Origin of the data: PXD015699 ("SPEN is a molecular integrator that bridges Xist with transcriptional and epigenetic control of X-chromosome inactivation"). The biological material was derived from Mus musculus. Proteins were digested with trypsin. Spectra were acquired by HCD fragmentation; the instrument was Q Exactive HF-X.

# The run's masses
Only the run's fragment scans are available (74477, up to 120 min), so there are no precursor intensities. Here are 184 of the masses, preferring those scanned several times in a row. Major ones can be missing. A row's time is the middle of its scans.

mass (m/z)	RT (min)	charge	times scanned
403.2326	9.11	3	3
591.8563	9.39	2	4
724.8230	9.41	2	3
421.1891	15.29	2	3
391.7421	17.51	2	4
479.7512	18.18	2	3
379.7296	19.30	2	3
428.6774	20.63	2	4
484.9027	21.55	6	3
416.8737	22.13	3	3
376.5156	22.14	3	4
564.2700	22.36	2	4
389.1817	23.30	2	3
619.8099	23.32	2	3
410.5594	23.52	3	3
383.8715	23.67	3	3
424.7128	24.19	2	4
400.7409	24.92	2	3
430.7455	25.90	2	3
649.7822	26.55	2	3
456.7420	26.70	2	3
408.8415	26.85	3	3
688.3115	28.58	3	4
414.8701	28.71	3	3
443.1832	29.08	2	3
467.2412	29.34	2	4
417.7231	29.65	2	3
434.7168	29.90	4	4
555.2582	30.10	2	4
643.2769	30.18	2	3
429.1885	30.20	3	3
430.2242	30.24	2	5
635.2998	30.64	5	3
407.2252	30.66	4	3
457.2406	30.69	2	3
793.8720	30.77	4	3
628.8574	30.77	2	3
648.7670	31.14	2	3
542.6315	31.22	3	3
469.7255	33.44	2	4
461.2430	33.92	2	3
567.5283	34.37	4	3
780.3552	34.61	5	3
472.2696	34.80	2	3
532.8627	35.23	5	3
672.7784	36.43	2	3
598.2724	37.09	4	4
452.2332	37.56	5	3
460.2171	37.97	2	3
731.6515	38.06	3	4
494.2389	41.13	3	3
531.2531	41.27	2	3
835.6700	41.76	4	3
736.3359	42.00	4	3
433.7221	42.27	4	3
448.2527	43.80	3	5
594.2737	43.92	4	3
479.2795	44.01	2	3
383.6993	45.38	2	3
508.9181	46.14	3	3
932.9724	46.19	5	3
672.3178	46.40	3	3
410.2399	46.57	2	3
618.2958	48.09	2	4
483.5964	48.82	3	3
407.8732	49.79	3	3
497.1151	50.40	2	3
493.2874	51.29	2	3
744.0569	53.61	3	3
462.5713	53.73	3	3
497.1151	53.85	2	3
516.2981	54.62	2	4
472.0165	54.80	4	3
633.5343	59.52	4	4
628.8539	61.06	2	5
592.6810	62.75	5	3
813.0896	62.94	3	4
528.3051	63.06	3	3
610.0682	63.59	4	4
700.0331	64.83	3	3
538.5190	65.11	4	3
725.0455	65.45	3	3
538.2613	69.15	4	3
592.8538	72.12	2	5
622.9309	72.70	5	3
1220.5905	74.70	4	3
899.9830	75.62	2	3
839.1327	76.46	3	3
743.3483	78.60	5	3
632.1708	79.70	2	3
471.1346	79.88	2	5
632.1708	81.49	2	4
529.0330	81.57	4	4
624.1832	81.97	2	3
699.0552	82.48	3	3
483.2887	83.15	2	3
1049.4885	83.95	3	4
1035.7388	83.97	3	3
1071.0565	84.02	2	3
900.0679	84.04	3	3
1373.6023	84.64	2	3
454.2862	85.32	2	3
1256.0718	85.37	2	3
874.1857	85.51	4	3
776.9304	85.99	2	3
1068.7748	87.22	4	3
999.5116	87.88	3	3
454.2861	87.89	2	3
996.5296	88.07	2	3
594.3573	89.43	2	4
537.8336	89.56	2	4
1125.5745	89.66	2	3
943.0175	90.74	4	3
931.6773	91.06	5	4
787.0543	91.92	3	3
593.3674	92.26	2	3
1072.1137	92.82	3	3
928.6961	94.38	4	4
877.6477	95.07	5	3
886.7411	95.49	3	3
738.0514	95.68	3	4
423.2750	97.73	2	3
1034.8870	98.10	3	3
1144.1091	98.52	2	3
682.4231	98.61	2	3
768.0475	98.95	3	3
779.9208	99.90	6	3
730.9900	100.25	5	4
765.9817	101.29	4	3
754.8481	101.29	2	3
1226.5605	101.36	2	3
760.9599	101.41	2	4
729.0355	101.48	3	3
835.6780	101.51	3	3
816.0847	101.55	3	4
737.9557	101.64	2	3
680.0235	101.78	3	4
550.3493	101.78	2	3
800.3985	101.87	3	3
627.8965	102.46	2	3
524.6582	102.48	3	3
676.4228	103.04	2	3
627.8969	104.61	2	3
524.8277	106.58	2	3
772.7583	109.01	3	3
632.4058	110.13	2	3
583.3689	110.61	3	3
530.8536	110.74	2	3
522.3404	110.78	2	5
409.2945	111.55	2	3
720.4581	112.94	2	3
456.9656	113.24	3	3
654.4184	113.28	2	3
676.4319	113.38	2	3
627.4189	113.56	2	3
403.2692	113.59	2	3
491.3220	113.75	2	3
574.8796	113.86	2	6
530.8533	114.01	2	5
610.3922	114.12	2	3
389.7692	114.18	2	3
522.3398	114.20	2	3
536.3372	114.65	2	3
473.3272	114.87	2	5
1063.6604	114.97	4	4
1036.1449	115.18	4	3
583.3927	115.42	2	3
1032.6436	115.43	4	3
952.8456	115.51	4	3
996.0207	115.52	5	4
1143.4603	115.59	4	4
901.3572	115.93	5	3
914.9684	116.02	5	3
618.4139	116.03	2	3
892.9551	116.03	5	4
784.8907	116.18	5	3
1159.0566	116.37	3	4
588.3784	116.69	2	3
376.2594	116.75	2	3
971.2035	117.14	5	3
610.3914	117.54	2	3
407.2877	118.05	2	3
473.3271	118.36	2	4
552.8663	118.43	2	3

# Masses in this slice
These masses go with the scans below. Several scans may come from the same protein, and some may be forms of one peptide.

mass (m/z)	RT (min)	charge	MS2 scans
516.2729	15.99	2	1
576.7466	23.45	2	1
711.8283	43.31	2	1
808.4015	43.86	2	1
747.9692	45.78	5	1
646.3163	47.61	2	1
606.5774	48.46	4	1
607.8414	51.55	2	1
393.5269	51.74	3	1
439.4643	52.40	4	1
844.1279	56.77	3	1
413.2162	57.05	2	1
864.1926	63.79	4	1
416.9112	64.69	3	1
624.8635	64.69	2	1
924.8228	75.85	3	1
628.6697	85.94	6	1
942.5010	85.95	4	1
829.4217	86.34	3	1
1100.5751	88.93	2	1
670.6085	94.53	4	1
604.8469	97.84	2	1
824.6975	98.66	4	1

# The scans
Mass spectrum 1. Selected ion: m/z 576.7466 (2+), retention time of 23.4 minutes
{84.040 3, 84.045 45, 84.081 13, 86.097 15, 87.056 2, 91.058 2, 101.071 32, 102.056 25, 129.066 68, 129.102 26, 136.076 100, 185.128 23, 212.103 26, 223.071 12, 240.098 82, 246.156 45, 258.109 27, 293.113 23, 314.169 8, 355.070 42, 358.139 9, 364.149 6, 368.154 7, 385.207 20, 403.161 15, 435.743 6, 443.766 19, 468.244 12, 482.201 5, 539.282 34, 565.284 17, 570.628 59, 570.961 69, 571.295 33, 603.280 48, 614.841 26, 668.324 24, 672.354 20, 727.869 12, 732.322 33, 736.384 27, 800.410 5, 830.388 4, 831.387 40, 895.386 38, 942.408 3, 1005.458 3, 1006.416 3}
Sequence: EQYEAM(+15.99)AER(+10.01)
How sure: 0.99
Ion assignments: immonium E-H2O at 84.045, immonium Q at 101.071, a1 at 102.056, immonium Y at 136.076, y1 at 185.128, b2-H2O at 240.098, b2 at 258.109, y2 at 314.169, int YEA at 364.149, y3 at 385.207, b3-H2O at 403.161, y4-CH4SO at 468.244, y5-CH4SO at 539.282, y5 at 603.280, y6-CH4SO at 668.324, y6 at 732.322, y7-CH4SO at 831.387, y7 at 895.386, y8-NH3 at 1006.416

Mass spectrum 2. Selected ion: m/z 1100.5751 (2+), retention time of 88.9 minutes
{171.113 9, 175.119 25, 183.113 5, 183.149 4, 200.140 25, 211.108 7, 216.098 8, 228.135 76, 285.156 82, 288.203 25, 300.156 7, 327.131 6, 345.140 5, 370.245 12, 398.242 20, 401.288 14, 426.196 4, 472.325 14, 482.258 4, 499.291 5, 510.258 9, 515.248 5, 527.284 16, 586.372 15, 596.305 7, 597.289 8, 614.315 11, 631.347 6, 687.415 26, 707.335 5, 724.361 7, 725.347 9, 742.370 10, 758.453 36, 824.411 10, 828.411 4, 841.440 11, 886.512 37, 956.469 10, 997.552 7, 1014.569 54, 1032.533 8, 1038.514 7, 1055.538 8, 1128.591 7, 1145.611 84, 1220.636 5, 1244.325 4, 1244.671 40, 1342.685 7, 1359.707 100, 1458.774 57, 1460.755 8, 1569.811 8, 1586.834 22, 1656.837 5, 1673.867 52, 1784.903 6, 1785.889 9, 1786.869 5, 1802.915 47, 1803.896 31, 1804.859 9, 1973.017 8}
Sequence: NLGIESQVDVMQQATNAILR
How sure: 0.99
Source protein: Probable ATP-dependent RNA helicase DDX46 (Ddx46, Q569Z5)
Ion assignments: int LG at 171.113, y1 at 175.119, a2 at 200.140, b2-NH3 at 211.108, int SQ at 216.098, b2 at 228.135, b3 at 285.156, y2 at 288.203, int GIE at 300.156, int ESQ-H2O at 327.131, int ESQ at 345.140, a4 at 370.245, b4 at 398.242, y3 at 401.288, y4 at 472.325, a5 at 499.291, b5-NH3 at 510.258, b5 at 527.284, y5 at 586.372, b6-H2O at 596.305, b6-NH3 at 597.289, b6 at 614.315, y6 at 687.415, b7-H2O at 724.361, b7-NH3 at 725.347, b7 at 742.370, y7 at 758.453, b8-NH3 at 824.411, b8 at 841.440, y8 at 886.512, b9 at 956.469, y9-NH3 at 997.552, y9 at 1014.569, b10-NH3 at 1038.514, b10 at 1055.538, y10-NH3 at 1128.591, y10 at 1145.611, y11 at 1244.671, y12-NH3 at 1342.685, y12 at 1359.707, y13 at 1458.774, y14-NH3 at 1569.811, y14 at 1586.834, y15-NH3 at 1656.837, y15 at 1673.867, y16-H2O at 1784.903, y16-NH3 at 1785.889, y16 at 1802.915, y18 at 1973.017

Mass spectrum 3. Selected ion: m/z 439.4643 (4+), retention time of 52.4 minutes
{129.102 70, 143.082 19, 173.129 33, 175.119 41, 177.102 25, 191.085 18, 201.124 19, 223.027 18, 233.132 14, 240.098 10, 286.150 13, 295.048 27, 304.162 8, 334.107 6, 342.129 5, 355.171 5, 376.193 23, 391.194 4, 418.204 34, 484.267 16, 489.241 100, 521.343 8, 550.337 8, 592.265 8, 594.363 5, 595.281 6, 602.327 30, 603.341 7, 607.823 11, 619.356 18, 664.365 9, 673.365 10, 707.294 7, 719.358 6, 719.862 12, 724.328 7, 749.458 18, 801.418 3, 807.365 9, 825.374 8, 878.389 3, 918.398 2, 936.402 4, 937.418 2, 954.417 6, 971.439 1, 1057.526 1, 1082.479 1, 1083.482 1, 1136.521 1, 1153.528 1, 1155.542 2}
Sequence: GFKFDETEQALANER
How sure: 0.99
Source protein: Probable ATP-dependent RNA helicase DDX46 (Ddx46, Q569Z5)
Ion assignments: y1 at 175.119, a2 at 177.102, y2-H2O at 286.150, y2 at 304.162, y3 at 418.204, y4 at 489.241, b5 at 595.281, y5 at 602.327, y6 at 673.365, b6-NH3 at 707.294, b6 at 724.328, y7 at 801.418, b7-H2O at 807.365, b7 at 825.374, b8-H2O at 936.402, b8 at 954.417, b9 at 1082.479, b9 13C at 1083.482, b10 at 1153.528

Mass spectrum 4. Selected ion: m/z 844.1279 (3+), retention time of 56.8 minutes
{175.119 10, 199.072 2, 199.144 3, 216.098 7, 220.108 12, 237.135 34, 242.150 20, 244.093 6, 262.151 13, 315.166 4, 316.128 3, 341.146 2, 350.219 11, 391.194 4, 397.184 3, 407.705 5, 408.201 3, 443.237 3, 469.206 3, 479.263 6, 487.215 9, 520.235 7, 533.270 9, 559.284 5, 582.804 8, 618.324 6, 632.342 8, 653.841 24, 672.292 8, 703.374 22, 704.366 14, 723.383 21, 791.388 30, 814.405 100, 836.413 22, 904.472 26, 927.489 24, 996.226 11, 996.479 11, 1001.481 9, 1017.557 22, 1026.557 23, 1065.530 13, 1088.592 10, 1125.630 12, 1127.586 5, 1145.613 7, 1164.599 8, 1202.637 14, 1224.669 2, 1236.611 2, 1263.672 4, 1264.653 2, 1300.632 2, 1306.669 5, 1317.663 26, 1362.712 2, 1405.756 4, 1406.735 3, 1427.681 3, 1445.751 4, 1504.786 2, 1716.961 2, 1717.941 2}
Sequence: LQPSRPAAPTSEAVVVLPASPAESR
How sure: 0.90
Source protein: Zinc finger protein 280B (Zfp280b, Q505F4)
Ion assignments: y1 at 175.119, int VV at 199.144, b2 at 242.150, y2 at 262.151, y3 at 391.194, y8++ at 407.705, y5 at 559.284, b12++ at 618.324, b13++ at 653.841, b14++ at 703.374, y8 at 814.405, y9 at 927.489, y10 at 1026.557, b11-H2O at 1088.592, y11 at 1125.630, b13 at 1306.669, b14 at 1405.756, b17 at 1716.961

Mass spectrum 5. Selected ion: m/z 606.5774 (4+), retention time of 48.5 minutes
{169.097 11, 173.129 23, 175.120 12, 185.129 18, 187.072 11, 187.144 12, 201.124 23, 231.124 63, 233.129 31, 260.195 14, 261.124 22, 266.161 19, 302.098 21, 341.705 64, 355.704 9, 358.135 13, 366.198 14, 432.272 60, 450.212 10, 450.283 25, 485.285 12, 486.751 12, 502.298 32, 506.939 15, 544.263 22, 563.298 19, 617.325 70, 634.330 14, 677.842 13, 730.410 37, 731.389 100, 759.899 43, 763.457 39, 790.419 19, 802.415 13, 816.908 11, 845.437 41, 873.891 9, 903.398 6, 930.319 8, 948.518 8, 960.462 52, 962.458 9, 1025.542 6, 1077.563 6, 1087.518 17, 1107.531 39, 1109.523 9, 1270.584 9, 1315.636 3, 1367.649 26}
Sequence: KHGYEKPTPIQTQAIPAIMSGR
How sure: 0.90
Source protein: Probable ATP-dependent RNA helicase DDX46 (Ddx46, Q569Z5)
Ion assignments: y1 at 175.120, b2 at 266.161, y7++ at 366.198, y4 at 450.212, y5 at 563.298, y6 at 634.330, y7 at 731.389, b14++ at 790.419

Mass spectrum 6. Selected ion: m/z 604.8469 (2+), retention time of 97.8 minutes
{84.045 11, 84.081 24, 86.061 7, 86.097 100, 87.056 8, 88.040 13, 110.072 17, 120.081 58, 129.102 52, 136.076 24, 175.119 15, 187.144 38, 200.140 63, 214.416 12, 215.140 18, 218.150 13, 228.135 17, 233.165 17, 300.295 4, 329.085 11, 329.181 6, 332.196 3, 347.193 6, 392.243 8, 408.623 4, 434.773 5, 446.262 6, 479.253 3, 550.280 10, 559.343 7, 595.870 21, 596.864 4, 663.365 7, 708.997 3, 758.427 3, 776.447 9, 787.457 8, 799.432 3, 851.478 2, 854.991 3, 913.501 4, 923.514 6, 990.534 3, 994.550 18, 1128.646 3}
Sequence: TIAFLLPMFR
How sure: 0.99
Source protein: Probable ATP-dependent RNA helicase DDX46 (Ddx46, Q569Z5)
Ion assignments: immonium L/I at 86.097, immonium F at 120.081, y1 at 175.119, a2 at 187.144, b2 at 215.140, int IAF at 332.196, y4 at 550.280, y5 at 663.365, y6 at 776.447, y7 at 923.514, y8 at 994.550

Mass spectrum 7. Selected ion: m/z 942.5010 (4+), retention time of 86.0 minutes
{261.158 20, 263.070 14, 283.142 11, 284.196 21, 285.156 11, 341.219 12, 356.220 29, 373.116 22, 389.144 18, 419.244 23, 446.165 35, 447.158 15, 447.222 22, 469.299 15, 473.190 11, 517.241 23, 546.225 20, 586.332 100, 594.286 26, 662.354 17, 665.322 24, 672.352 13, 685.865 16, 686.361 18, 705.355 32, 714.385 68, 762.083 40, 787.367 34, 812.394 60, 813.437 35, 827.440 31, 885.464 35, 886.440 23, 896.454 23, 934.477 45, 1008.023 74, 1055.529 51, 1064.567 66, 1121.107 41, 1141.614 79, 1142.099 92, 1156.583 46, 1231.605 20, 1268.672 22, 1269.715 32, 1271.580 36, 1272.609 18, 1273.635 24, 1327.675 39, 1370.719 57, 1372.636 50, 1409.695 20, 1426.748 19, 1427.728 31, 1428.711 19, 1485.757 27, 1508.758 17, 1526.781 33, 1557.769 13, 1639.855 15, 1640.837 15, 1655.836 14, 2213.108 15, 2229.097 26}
Sequence: LLELLGHYQESGSVIIFVDKQEHADGLLKDLMR
How sure: 0.90
Source protein: Probable ATP-dependent RNA helicase DDX46 (Ddx46, Q569Z5)
Ion assignments: int LLG at 284.196, b3 at 356.220, y3 at 419.244, b4 at 469.299, y4-NH3 at 517.241, y5 at 662.354, y17+++ at 672.352, b13-H2O++ at 705.355, y14++ at 827.440, y16++ at 934.477, y17++ at 1008.023, y18++ at 1064.567, y19++ at 1121.107, y11 at 1268.672, b13-H2O at 1409.695, b13 at 1427.728, b14-H2O at 1508.758, b14 at 1526.781, b15 at 1639.855, y29-H2O++ at 1640.837

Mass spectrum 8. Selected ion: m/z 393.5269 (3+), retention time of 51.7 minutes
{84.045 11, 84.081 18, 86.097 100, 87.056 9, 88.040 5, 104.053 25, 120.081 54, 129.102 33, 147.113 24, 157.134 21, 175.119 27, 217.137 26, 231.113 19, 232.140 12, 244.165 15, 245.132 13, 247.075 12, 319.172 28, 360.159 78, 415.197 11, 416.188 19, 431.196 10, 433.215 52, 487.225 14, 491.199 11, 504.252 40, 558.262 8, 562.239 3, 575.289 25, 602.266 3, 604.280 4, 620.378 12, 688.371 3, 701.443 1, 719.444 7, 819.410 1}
Sequence: MIDMLAANSGR
How sure: 0.99
Source protein: Probable ATP-dependent RNA helicase DDX46 (Ddx46, Q569Z5)
Ion assignments: immonium L/I at 86.097, immonium N at 87.056, immonium D at 88.040, immonium M at 104.053, y1 at 175.119, a2 at 217.137, y2 at 232.140, b2 at 245.132, int DM at 247.075, y3 at 319.172, b3 at 360.159, y4-NH3 at 416.188, int DMLA at 431.196, y4 at 433.215, y5-NH3 at 487.225, b4 at 491.199, y5 at 504.252, y6-NH3 at 558.262, y6 at 575.289, b5 at 604.280, y7 at 688.371, y8 at 819.410

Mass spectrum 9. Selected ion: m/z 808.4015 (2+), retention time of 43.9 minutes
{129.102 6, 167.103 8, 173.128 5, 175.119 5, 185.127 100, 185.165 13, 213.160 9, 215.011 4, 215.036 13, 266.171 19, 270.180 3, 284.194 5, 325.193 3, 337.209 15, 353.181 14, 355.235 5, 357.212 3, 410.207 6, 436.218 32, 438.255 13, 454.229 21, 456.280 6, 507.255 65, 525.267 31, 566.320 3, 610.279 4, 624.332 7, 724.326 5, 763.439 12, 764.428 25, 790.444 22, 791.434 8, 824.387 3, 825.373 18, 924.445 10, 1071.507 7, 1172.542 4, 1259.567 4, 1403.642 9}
Sequence: VLGSSTFVTNSSSSSR
How sure: 0.99
Source protein: PCNA-associated factor (Pclaf, Q9CQX4)
Ion assignments: y1 at 175.119, a2 at 185.165, b2 at 213.160, b3 at 270.180, b4 at 357.212, y4 at 436.218, y6 at 610.279, y7 at 724.326, a8 at 763.439, b8 at 791.434, y8 at 825.373, y9 at 924.445, y10 at 1071.507, y11 at 1172.542, y12 at 1259.567, y14 at 1403.642

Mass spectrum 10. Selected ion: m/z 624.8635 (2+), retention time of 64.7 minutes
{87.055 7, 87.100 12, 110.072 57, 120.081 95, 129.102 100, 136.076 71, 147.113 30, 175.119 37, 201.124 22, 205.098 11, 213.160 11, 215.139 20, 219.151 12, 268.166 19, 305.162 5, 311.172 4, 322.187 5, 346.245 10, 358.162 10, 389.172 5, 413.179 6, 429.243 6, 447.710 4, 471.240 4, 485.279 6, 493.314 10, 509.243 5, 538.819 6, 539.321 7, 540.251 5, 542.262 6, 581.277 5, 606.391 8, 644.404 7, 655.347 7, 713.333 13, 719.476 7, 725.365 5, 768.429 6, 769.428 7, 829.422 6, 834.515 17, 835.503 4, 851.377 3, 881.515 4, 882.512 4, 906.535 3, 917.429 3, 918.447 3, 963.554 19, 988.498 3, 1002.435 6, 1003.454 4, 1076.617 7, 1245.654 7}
Sequence: ATIEDILFKAK
How sure: 0.99
Source protein: General transcription factor IIH subunit 2 (Gtf2h2, Q9JIB4)
Ion assignments: immonium F at 120.081, y1-H2O at 129.102, y1 at 147.113, y2-NH3 at 201.124, b3-H2O at 268.166, y3 at 346.245, int IED at 358.162, y4 at 493.314, y9++ at 538.819, y9++ 13C at 539.321, y5 at 606.391, y6 at 719.476, y7 at 834.515, y8 at 963.554, y9 at 1076.617

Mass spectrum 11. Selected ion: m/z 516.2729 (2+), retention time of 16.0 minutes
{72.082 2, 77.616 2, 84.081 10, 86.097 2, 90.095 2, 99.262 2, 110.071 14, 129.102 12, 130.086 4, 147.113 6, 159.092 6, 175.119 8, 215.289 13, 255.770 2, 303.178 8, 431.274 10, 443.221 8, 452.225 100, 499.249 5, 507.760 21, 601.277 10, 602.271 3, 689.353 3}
Sequence: WREEQRK
How sure: 0.80
Other candidates: anything else 0.20
Source protein: Probable ATP-dependent RNA helicase DDX46 (Ddx46, Q569Z5), if the peptide is right
Ion assignments: immonium K-NH3 at 84.081, y1-H2O at 129.102, y1-NH3 at 130.086, y1 at 147.113, immonium W at 159.092, y3 at 431.274, b6++ at 443.221, parent-NH3++ at 507.760, b4 at 601.277, y5 at 689.353

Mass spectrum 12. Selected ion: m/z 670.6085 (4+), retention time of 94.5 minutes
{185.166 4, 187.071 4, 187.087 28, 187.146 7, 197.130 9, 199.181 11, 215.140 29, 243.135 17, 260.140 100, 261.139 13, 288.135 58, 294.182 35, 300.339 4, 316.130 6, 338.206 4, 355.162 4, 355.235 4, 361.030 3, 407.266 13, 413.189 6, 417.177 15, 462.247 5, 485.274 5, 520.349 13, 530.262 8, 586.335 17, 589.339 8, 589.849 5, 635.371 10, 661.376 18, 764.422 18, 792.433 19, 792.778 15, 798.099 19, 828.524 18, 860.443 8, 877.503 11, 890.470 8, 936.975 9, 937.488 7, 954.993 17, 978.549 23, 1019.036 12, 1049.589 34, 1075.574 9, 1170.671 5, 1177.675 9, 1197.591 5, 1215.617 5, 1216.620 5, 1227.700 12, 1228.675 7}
Sequence: TWEILKEDETGSLKATIEDILFK
How sure: 0.99
Source protein: General transcription factor IIH subunit 2 (Gtf2h2, Q9JIB4)
Ion assignments: int TI-CO at 187.146, int TI-H2O at 197.130, int TI at 215.140, int EI at 243.135, a2 at 260.140, b2 at 288.135, y2 at 294.182, int WE at 316.130, y3 at 407.266, b3 at 417.177, y4 at 520.349, b4 at 530.262, y10++ at 589.339, y5 at 635.371, y6 at 764.422, y21+++ at 798.099, y7 at 877.503, y16++ at 890.470, y17++ at 954.993, y8 at 978.549, y18++ at 1019.036, y9 at 1049.589, y19++ at 1075.574, y10 at 1177.675

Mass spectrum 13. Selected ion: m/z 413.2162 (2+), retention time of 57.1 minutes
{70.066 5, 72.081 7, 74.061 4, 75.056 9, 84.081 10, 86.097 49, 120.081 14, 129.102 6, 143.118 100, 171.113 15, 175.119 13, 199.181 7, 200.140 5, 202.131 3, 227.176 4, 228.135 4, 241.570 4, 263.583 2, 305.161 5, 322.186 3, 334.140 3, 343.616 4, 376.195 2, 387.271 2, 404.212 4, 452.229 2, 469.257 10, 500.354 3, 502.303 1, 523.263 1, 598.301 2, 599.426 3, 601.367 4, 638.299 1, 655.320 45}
Sequence: GIGEFFR
How sure: 0.99
Source protein: PCNA-associated factor (Pclaf, Q9CQX4)
Ion assignments: immonium L/I at 86.097, immonium F at 120.081, a2 at 143.118, b2 at 171.113, y1 at 175.119, a3 at 200.140, b3 at 228.135, y2-NH3 at 305.161, y2 at 322.186, int GEF at 334.140, y6-NH3++ at 376.195, parent-H2O++ at 404.212, y3-NH3 at 452.229, y3 at 469.257, y4 at 598.301, y5-NH3 at 638.299, y5 at 655.320

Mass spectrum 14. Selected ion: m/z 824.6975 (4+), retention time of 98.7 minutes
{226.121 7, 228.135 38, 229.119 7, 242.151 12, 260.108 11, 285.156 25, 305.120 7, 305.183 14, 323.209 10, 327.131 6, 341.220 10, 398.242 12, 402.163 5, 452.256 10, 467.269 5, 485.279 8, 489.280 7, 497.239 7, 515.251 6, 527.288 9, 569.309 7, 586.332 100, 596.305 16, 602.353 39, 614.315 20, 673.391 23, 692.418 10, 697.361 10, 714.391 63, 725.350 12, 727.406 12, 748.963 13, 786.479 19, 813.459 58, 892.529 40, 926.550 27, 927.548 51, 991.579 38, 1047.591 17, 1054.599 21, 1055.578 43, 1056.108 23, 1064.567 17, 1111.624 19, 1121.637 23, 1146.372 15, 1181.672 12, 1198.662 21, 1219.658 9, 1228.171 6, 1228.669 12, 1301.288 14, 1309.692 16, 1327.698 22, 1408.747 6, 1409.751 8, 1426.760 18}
Compared with scan 2, the neutral mass is about 1095.63 Da heavier. Shared peaks include scan 2's b2, b3, b4, b5 and b6.
Sequence: NLGIESQVDVMQQATNAILRGGTILAPTVSAK
How sure: 0.90
Source protein: Probable ATP-dependent RNA helicase DDX46 (Ddx46, Q569Z5)
Ion assignments: b2 at 228.135, b3 at 285.156, y3 at 305.183, b4 at 398.242, b5 at 527.288, b6-H2O at 596.305, y6 at 602.353, b6 at 614.315, y7 at 673.391, y14++ at 692.418, b7-NH3 at 725.350, y15++ at 748.963, y8 at 786.479, y19++ at 927.548, y20++ at 991.579, y24-NH3++ at 1219.658, y24++ at 1228.171, y24++ 13C at 1228.669

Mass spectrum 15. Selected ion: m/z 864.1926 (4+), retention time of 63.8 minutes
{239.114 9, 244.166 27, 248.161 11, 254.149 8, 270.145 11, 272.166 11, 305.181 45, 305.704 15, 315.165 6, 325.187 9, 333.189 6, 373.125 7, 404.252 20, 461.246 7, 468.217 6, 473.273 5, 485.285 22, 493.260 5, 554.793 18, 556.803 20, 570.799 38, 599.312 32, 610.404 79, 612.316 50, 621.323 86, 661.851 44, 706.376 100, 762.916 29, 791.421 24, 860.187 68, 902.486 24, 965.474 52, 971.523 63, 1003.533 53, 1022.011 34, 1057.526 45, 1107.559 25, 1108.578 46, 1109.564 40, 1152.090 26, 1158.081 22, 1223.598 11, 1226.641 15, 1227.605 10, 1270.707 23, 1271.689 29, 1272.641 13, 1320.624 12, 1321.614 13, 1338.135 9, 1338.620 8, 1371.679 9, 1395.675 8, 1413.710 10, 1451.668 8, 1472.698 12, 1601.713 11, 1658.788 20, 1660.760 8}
Sequence: GLSNRFQVTHTVALGTIGESNYHFGVTYVGTK
How sure: 0.90
Source protein: Mitochondrial import receptor subunit TOM40 homolog (Tomm40, Q9QYA2)
Ion assignments: int TH at 239.114, y2 at 248.161, y3 at 305.181, int LSN at 315.165, y4 at 404.252, b9-H2O++ at 493.260, y10++ at 554.793, b10++ at 570.799, b11-H2O++ at 612.316, b11++ at 621.323, b12-H2O++ at 661.851, b13++ at 706.376, b14++ at 762.916, b15++ at 791.421, b8 at 902.486, y18++ at 965.474, y9 at 971.523, b9 at 1003.533, y19++ at 1022.011, y20++ at 1057.526, y10 at 1108.578, y13 at 1472.698, y15 at 1658.788

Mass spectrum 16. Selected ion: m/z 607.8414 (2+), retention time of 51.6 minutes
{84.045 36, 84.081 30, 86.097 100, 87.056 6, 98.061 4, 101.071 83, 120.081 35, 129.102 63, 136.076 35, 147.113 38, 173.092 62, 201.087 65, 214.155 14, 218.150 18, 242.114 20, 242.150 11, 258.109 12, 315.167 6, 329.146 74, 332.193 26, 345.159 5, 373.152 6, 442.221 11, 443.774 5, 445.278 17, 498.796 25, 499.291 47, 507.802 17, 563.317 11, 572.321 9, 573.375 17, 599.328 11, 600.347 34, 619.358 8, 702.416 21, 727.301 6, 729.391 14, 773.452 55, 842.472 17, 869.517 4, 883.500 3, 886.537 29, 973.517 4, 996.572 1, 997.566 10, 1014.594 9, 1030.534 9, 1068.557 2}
Sequence: AEQLAEKINAK
How sure: 0.99
Source protein: Probable ATP-dependent RNA helicase DDX46 (Ddx46, Q569Z5)
Ion assignments: immonium E-H2O at 84.045, immonium K-NH3 at 84.081, immonium L/I at 86.097, immonium N at 87.056, immonium Q at 101.071, y1-H2O at 129.102, y1 at 147.113, a2 at 173.092, b2 at 201.087, int QL-CO at 214.155, y2 at 218.150, int QL at 242.150, int EQ at 258.109, y3-NH3 at 315.167, b3 at 329.146, y3 at 332.193, y8++ at 443.774, y4 at 445.278, y9-H2O++ at 498.796, y9-NH3++ at 499.291, y9++ at 507.802, y10-H2O++ at 563.317, y10++ at 572.321, y5 at 573.375, parent-NH3++ at 599.328, y6 at 702.416, y7 at 773.452, y8-NH3 at 869.517, y8 at 886.537, y9-NH3 at 997.566, y9 at 1014.594

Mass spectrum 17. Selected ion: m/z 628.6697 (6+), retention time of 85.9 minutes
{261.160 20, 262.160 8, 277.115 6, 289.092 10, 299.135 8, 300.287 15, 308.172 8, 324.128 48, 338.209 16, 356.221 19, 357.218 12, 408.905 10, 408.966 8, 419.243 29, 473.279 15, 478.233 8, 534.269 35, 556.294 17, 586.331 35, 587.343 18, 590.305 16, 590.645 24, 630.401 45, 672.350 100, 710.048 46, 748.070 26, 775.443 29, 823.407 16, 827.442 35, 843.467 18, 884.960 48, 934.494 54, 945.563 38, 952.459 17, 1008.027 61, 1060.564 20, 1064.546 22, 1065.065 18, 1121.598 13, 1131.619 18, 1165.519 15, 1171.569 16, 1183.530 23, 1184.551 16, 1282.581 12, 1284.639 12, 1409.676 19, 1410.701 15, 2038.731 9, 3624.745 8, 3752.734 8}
The same neutral mass as scan 7, in a different charge state and at about the same time. Shared peaks include scan 7's b3, y3, y14++, y16++, y17++, y17+++ and y18++.
Sequence: LLELLGHYQESGSVIIFVDKQEHADGLLKDLMR
How sure: 0.90
Source protein: Probable ATP-dependent RNA helicase DDX46 (Ddx46, Q569Z5)
Ion assignments: int IF at 261.160, int LGH at 308.172, int HAD at 324.128, b3-H2O at 338.209, b3 at 356.221, y3 at 419.243, y8++ at 473.279, y4 at 534.269, y15+++ at 590.305, y17+++ at 672.350, y18+++ at 710.048, b20+++ at 748.070, y6 at 775.443, y14++ at 827.442, y15++ at 884.960, y16++ at 934.494, y8 at 945.563, y17++ at 1008.027, y9 at 1060.564, y18++ at 1064.546, b20++ at 1121.598, y10 at 1131.619, b13-NH3 at 1410.701

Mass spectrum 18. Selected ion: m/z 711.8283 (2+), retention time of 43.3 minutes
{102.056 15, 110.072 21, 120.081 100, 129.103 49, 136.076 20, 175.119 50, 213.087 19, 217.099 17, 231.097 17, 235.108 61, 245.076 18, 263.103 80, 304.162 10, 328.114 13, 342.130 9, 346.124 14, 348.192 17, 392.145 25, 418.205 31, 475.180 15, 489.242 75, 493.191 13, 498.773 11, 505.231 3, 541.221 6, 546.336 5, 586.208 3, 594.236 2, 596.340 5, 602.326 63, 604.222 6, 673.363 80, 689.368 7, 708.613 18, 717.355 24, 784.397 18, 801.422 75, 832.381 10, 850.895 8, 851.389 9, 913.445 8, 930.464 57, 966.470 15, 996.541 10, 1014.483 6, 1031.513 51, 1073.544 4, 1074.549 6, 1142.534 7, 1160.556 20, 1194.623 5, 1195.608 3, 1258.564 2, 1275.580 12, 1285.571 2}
Relative to scan 3, the neutral mass is about 332.19 Da lighter. The peaks in common include scan 3's y1, y2, y3, y4, y5, y6 and y7. Shifted by that mass: that scan's b5 to 263.103 (b2 here), b6 to 392.145 (b3 here), b7 to 493.191 (b4 here).
Sequence: FDETEQALANER
How sure: 0.99
Source protein: Probable ATP-dependent RNA helicase DDX46 (Ddx46, Q569Z5)
Ion assignments: immonium E at 102.056, immonium F at 120.081, y1 at 175.119, int ET-H2O at 213.087, int ET at 231.097, a2 at 235.108, int DE at 245.076, b2 at 263.103, y2 at 304.162, int DET-H2O at 328.114, int DET at 346.124, b3 at 392.145, y3 at 418.205, b4-H2O at 475.180, y4 at 489.242, b4 at 493.191, y5 at 602.326, b5-H2O at 604.222, y6 at 673.363, y7-NH3 at 784.397, y7 at 801.422, y8-NH3 at 913.445, y8 at 930.464, y9-NH3 at 1014.483, y9 at 1031.513, y10-H2O at 1142.534, y10 at 1160.556, y11-NH3 at 1258.564, y11 at 1275.580

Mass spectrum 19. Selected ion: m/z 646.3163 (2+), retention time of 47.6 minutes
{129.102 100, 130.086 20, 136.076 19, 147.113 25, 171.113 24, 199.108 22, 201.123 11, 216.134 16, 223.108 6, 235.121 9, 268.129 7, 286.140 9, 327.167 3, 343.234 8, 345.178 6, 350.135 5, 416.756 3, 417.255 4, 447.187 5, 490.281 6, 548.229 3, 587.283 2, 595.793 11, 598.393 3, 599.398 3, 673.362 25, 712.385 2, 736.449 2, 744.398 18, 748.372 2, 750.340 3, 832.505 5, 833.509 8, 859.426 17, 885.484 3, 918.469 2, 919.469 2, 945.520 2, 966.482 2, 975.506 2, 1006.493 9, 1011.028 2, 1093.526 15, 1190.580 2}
Sequence: TPSFDAPNSLSR
How sure: 0.99
Source protein: Zinc finger protein 280B (Zfp280b, Q505F4)
Ion assignments: a2 at 171.113, b2 at 199.108, b3-H2O at 268.129, b3 at 286.140, int SFD at 350.135, int PSFD at 447.187, y11-NH3++ at 587.283, y11++ at 595.793, y6 at 673.362, y7 at 744.398, y8 at 859.426, y9 at 1006.493, y10 at 1093.526, y11 at 1190.580

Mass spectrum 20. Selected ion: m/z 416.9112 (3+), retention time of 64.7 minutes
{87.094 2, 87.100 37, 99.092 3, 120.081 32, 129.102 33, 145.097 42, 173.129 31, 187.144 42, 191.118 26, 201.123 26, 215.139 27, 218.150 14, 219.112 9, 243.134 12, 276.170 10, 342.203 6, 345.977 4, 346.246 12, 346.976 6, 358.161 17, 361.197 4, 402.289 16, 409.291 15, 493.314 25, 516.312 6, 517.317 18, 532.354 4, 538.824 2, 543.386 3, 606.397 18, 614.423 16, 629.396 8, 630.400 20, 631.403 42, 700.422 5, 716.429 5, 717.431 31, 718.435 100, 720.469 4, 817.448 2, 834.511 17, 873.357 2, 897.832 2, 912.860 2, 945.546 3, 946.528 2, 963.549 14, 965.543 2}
Same neutral mass as scan 10, in a different charge state and at about the same time. Shared peaks include scan 10's y3, y4, y5, y7, y8 and y9++.
Sequence: ATIEDILFKAK
How sure: 0.99
Source protein: General transcription factor IIH subunit 2 (Gtf2h2, Q9JIB4)
Ion assignments: immonium F at 120.081, y1-H2O at 129.102, a2 at 145.097, y2-NH3 at 201.123, y2 at 218.150, int DIL at 342.203, y3 at 346.246, int IED at 358.161, y4 at 493.314, y9++ at 538.824, y5 at 606.397, y7 at 834.511, y8-H2O at 945.546, y8-NH3 at 946.528, y8 at 963.549

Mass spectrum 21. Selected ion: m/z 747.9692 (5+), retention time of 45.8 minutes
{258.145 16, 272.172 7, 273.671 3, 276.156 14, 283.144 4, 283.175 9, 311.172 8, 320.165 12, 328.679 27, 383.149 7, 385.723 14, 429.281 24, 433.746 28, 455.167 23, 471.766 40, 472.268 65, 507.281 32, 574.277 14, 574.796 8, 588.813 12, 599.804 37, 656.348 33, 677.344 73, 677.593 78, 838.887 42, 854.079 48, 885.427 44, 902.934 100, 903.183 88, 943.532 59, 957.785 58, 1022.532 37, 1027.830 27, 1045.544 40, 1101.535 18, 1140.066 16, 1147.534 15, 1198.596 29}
Sequence: not identified

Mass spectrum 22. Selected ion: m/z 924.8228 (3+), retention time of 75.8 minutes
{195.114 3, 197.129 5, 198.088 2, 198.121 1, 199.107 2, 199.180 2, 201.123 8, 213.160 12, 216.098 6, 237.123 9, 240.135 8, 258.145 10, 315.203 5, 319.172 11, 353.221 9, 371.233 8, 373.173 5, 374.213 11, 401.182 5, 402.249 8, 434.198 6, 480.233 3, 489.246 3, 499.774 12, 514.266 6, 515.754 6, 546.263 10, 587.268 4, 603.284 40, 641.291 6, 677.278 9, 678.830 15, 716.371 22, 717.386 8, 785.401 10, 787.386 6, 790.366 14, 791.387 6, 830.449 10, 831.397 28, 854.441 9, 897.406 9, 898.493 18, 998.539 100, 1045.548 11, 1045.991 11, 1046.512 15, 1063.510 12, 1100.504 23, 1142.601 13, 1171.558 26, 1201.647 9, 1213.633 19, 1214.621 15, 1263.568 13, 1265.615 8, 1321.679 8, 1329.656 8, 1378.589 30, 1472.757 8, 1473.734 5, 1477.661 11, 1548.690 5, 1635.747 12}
Sequence: VKEDAELIFVGVTSASQPANSNILNR
How sure: 0.90
Source protein: Zinc finger protein 280B (Zfp280b, Q505F4)
Ion assignments: int GVT-H2O at 240.135, int GVT at 258.145, int KED at 373.173, y3 at 402.249, y9++ at 499.774, b7 at 785.401, y7 at 830.449, b8 at 898.493, y9 at 998.539, b9 at 1045.548, y22-NH3++ at 1142.601, b11 at 1201.647, y11 at 1213.633, y14 at 1472.757

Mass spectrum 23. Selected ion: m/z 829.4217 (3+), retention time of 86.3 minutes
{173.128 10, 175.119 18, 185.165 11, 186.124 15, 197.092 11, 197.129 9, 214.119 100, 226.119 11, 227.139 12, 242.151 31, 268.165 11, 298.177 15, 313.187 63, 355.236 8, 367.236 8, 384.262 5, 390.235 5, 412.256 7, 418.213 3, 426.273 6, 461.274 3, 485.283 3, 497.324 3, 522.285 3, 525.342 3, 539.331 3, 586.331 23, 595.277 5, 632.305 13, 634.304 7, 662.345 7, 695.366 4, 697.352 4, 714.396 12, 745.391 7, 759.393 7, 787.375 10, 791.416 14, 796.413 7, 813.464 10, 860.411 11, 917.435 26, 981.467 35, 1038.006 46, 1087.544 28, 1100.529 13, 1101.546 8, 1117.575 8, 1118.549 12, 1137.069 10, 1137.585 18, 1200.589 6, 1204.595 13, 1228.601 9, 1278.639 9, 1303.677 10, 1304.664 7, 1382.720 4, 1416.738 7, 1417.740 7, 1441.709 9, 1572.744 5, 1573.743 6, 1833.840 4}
Sequence: VNVVLQNFMYTMLRDSNATAAK
How sure: 0.99
Source protein: Protein SDA1 homolog (Sdad1, Q80UZ2)
Ion assignments: a2 at 186.124, b2-NH3 at 197.092, b2 at 214.119, int LQ at 242.151, b3 at 313.187, a4 at 384.262, y4 at 390.235, b4 at 412.256, int NVVL at 426.273, y5 at 461.274, b5 at 525.342, y7 at 662.345, y15++ at 860.411, y16++ at 917.435, y17++ at 981.467, y18++ at 1038.006, y19++ at 1087.544, y20++ at 1137.069, y12 at 1278.639, y13 at 1441.709, y14 at 1572.744, y14 13C at 1573.743, y16 at 1833.840

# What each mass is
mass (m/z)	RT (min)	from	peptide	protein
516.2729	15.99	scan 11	WREEQRK (uncertain)	Ddx46, if the peptide is right
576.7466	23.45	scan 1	EQYEAM(+15.99)AER(+10.01)	-
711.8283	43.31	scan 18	FDETEQALANER	Ddx46
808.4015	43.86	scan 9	VLGSSTFVTNSSSSSR	Pclaf
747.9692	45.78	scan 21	unlabelled	-
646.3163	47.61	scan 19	TPSFDAPNSLSR	Zfp280b
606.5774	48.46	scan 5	KHGYEKPTPIQTQAIPAIMSGR	Ddx46
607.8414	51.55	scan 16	AEQLAEKINAK	Ddx46
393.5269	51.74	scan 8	MIDMLAANSGR	Ddx46
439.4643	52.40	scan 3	GFKFDETEQALANER	Ddx46
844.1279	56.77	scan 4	LQPSRPAAPTSEAVVVLPASPAESR	Zfp280b
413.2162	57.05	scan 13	GIGEFFR	Pclaf
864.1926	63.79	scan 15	GLSNRFQVTHTVALGTIGESNYHFGVTYVGTK	Tomm40
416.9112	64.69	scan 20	ATIEDILFKAK	Gtf2h2
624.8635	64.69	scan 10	ATIEDILFKAK	Gtf2h2
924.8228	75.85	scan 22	VKEDAELIFVGVTSASQPANSNILNR	Zfp280b
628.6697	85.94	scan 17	LLELLGHYQESGSVIIFVDKQEHADGLLKDLMR	Ddx46
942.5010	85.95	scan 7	LLELLGHYQESGSVIIFVDKQEHADGLLKDLMR	Ddx46
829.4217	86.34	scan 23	VNVVLQNFMYTMLRDSNATAAK	Sdad1
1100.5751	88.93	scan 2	NLGIESQVDVMQQATNAILR	Ddx46
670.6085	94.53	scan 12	TWEILKEDETGSLKATIEDILFK	Gtf2h2
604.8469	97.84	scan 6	TIAFLLPMFR	Ddx46
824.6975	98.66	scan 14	NLGIESQVDVMQQATNAILRGGTILAPTVSAK	Ddx46

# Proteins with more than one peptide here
- Scans 2, 3, 5, 6, 7, 8, 14, 16, 17 and 18: 9 peptides of Probable ATP-dependent RNA helicase DDX46 (Ddx46, Q569Z5). These scans cover residues 389-410, 423-432, 506-516, 609-641, 777-791, 864-895 and 898-908 of its 1032 residues. Scan 11 may belong here too.
- Scans 4, 19 and 22: 3 peptides of Zinc finger protein 280B (Zfp280b, Q505F4). These scans cover residues 46-71, 93-117 and 219-230 of its 534 residues.
- Scans 9 and 13: 2 peptides of PCNA-associated factor (Pclaf, Q9CQX4). These scans cover residues 25-40 and 63-69 of its 110 residues.
- Scans 10, 12 and 20: 2 peptides of General transcription factor IIH subunit 2 (Gtf2h2, Q9JIB4). These scans cover residues 18-42 of its 396 residues.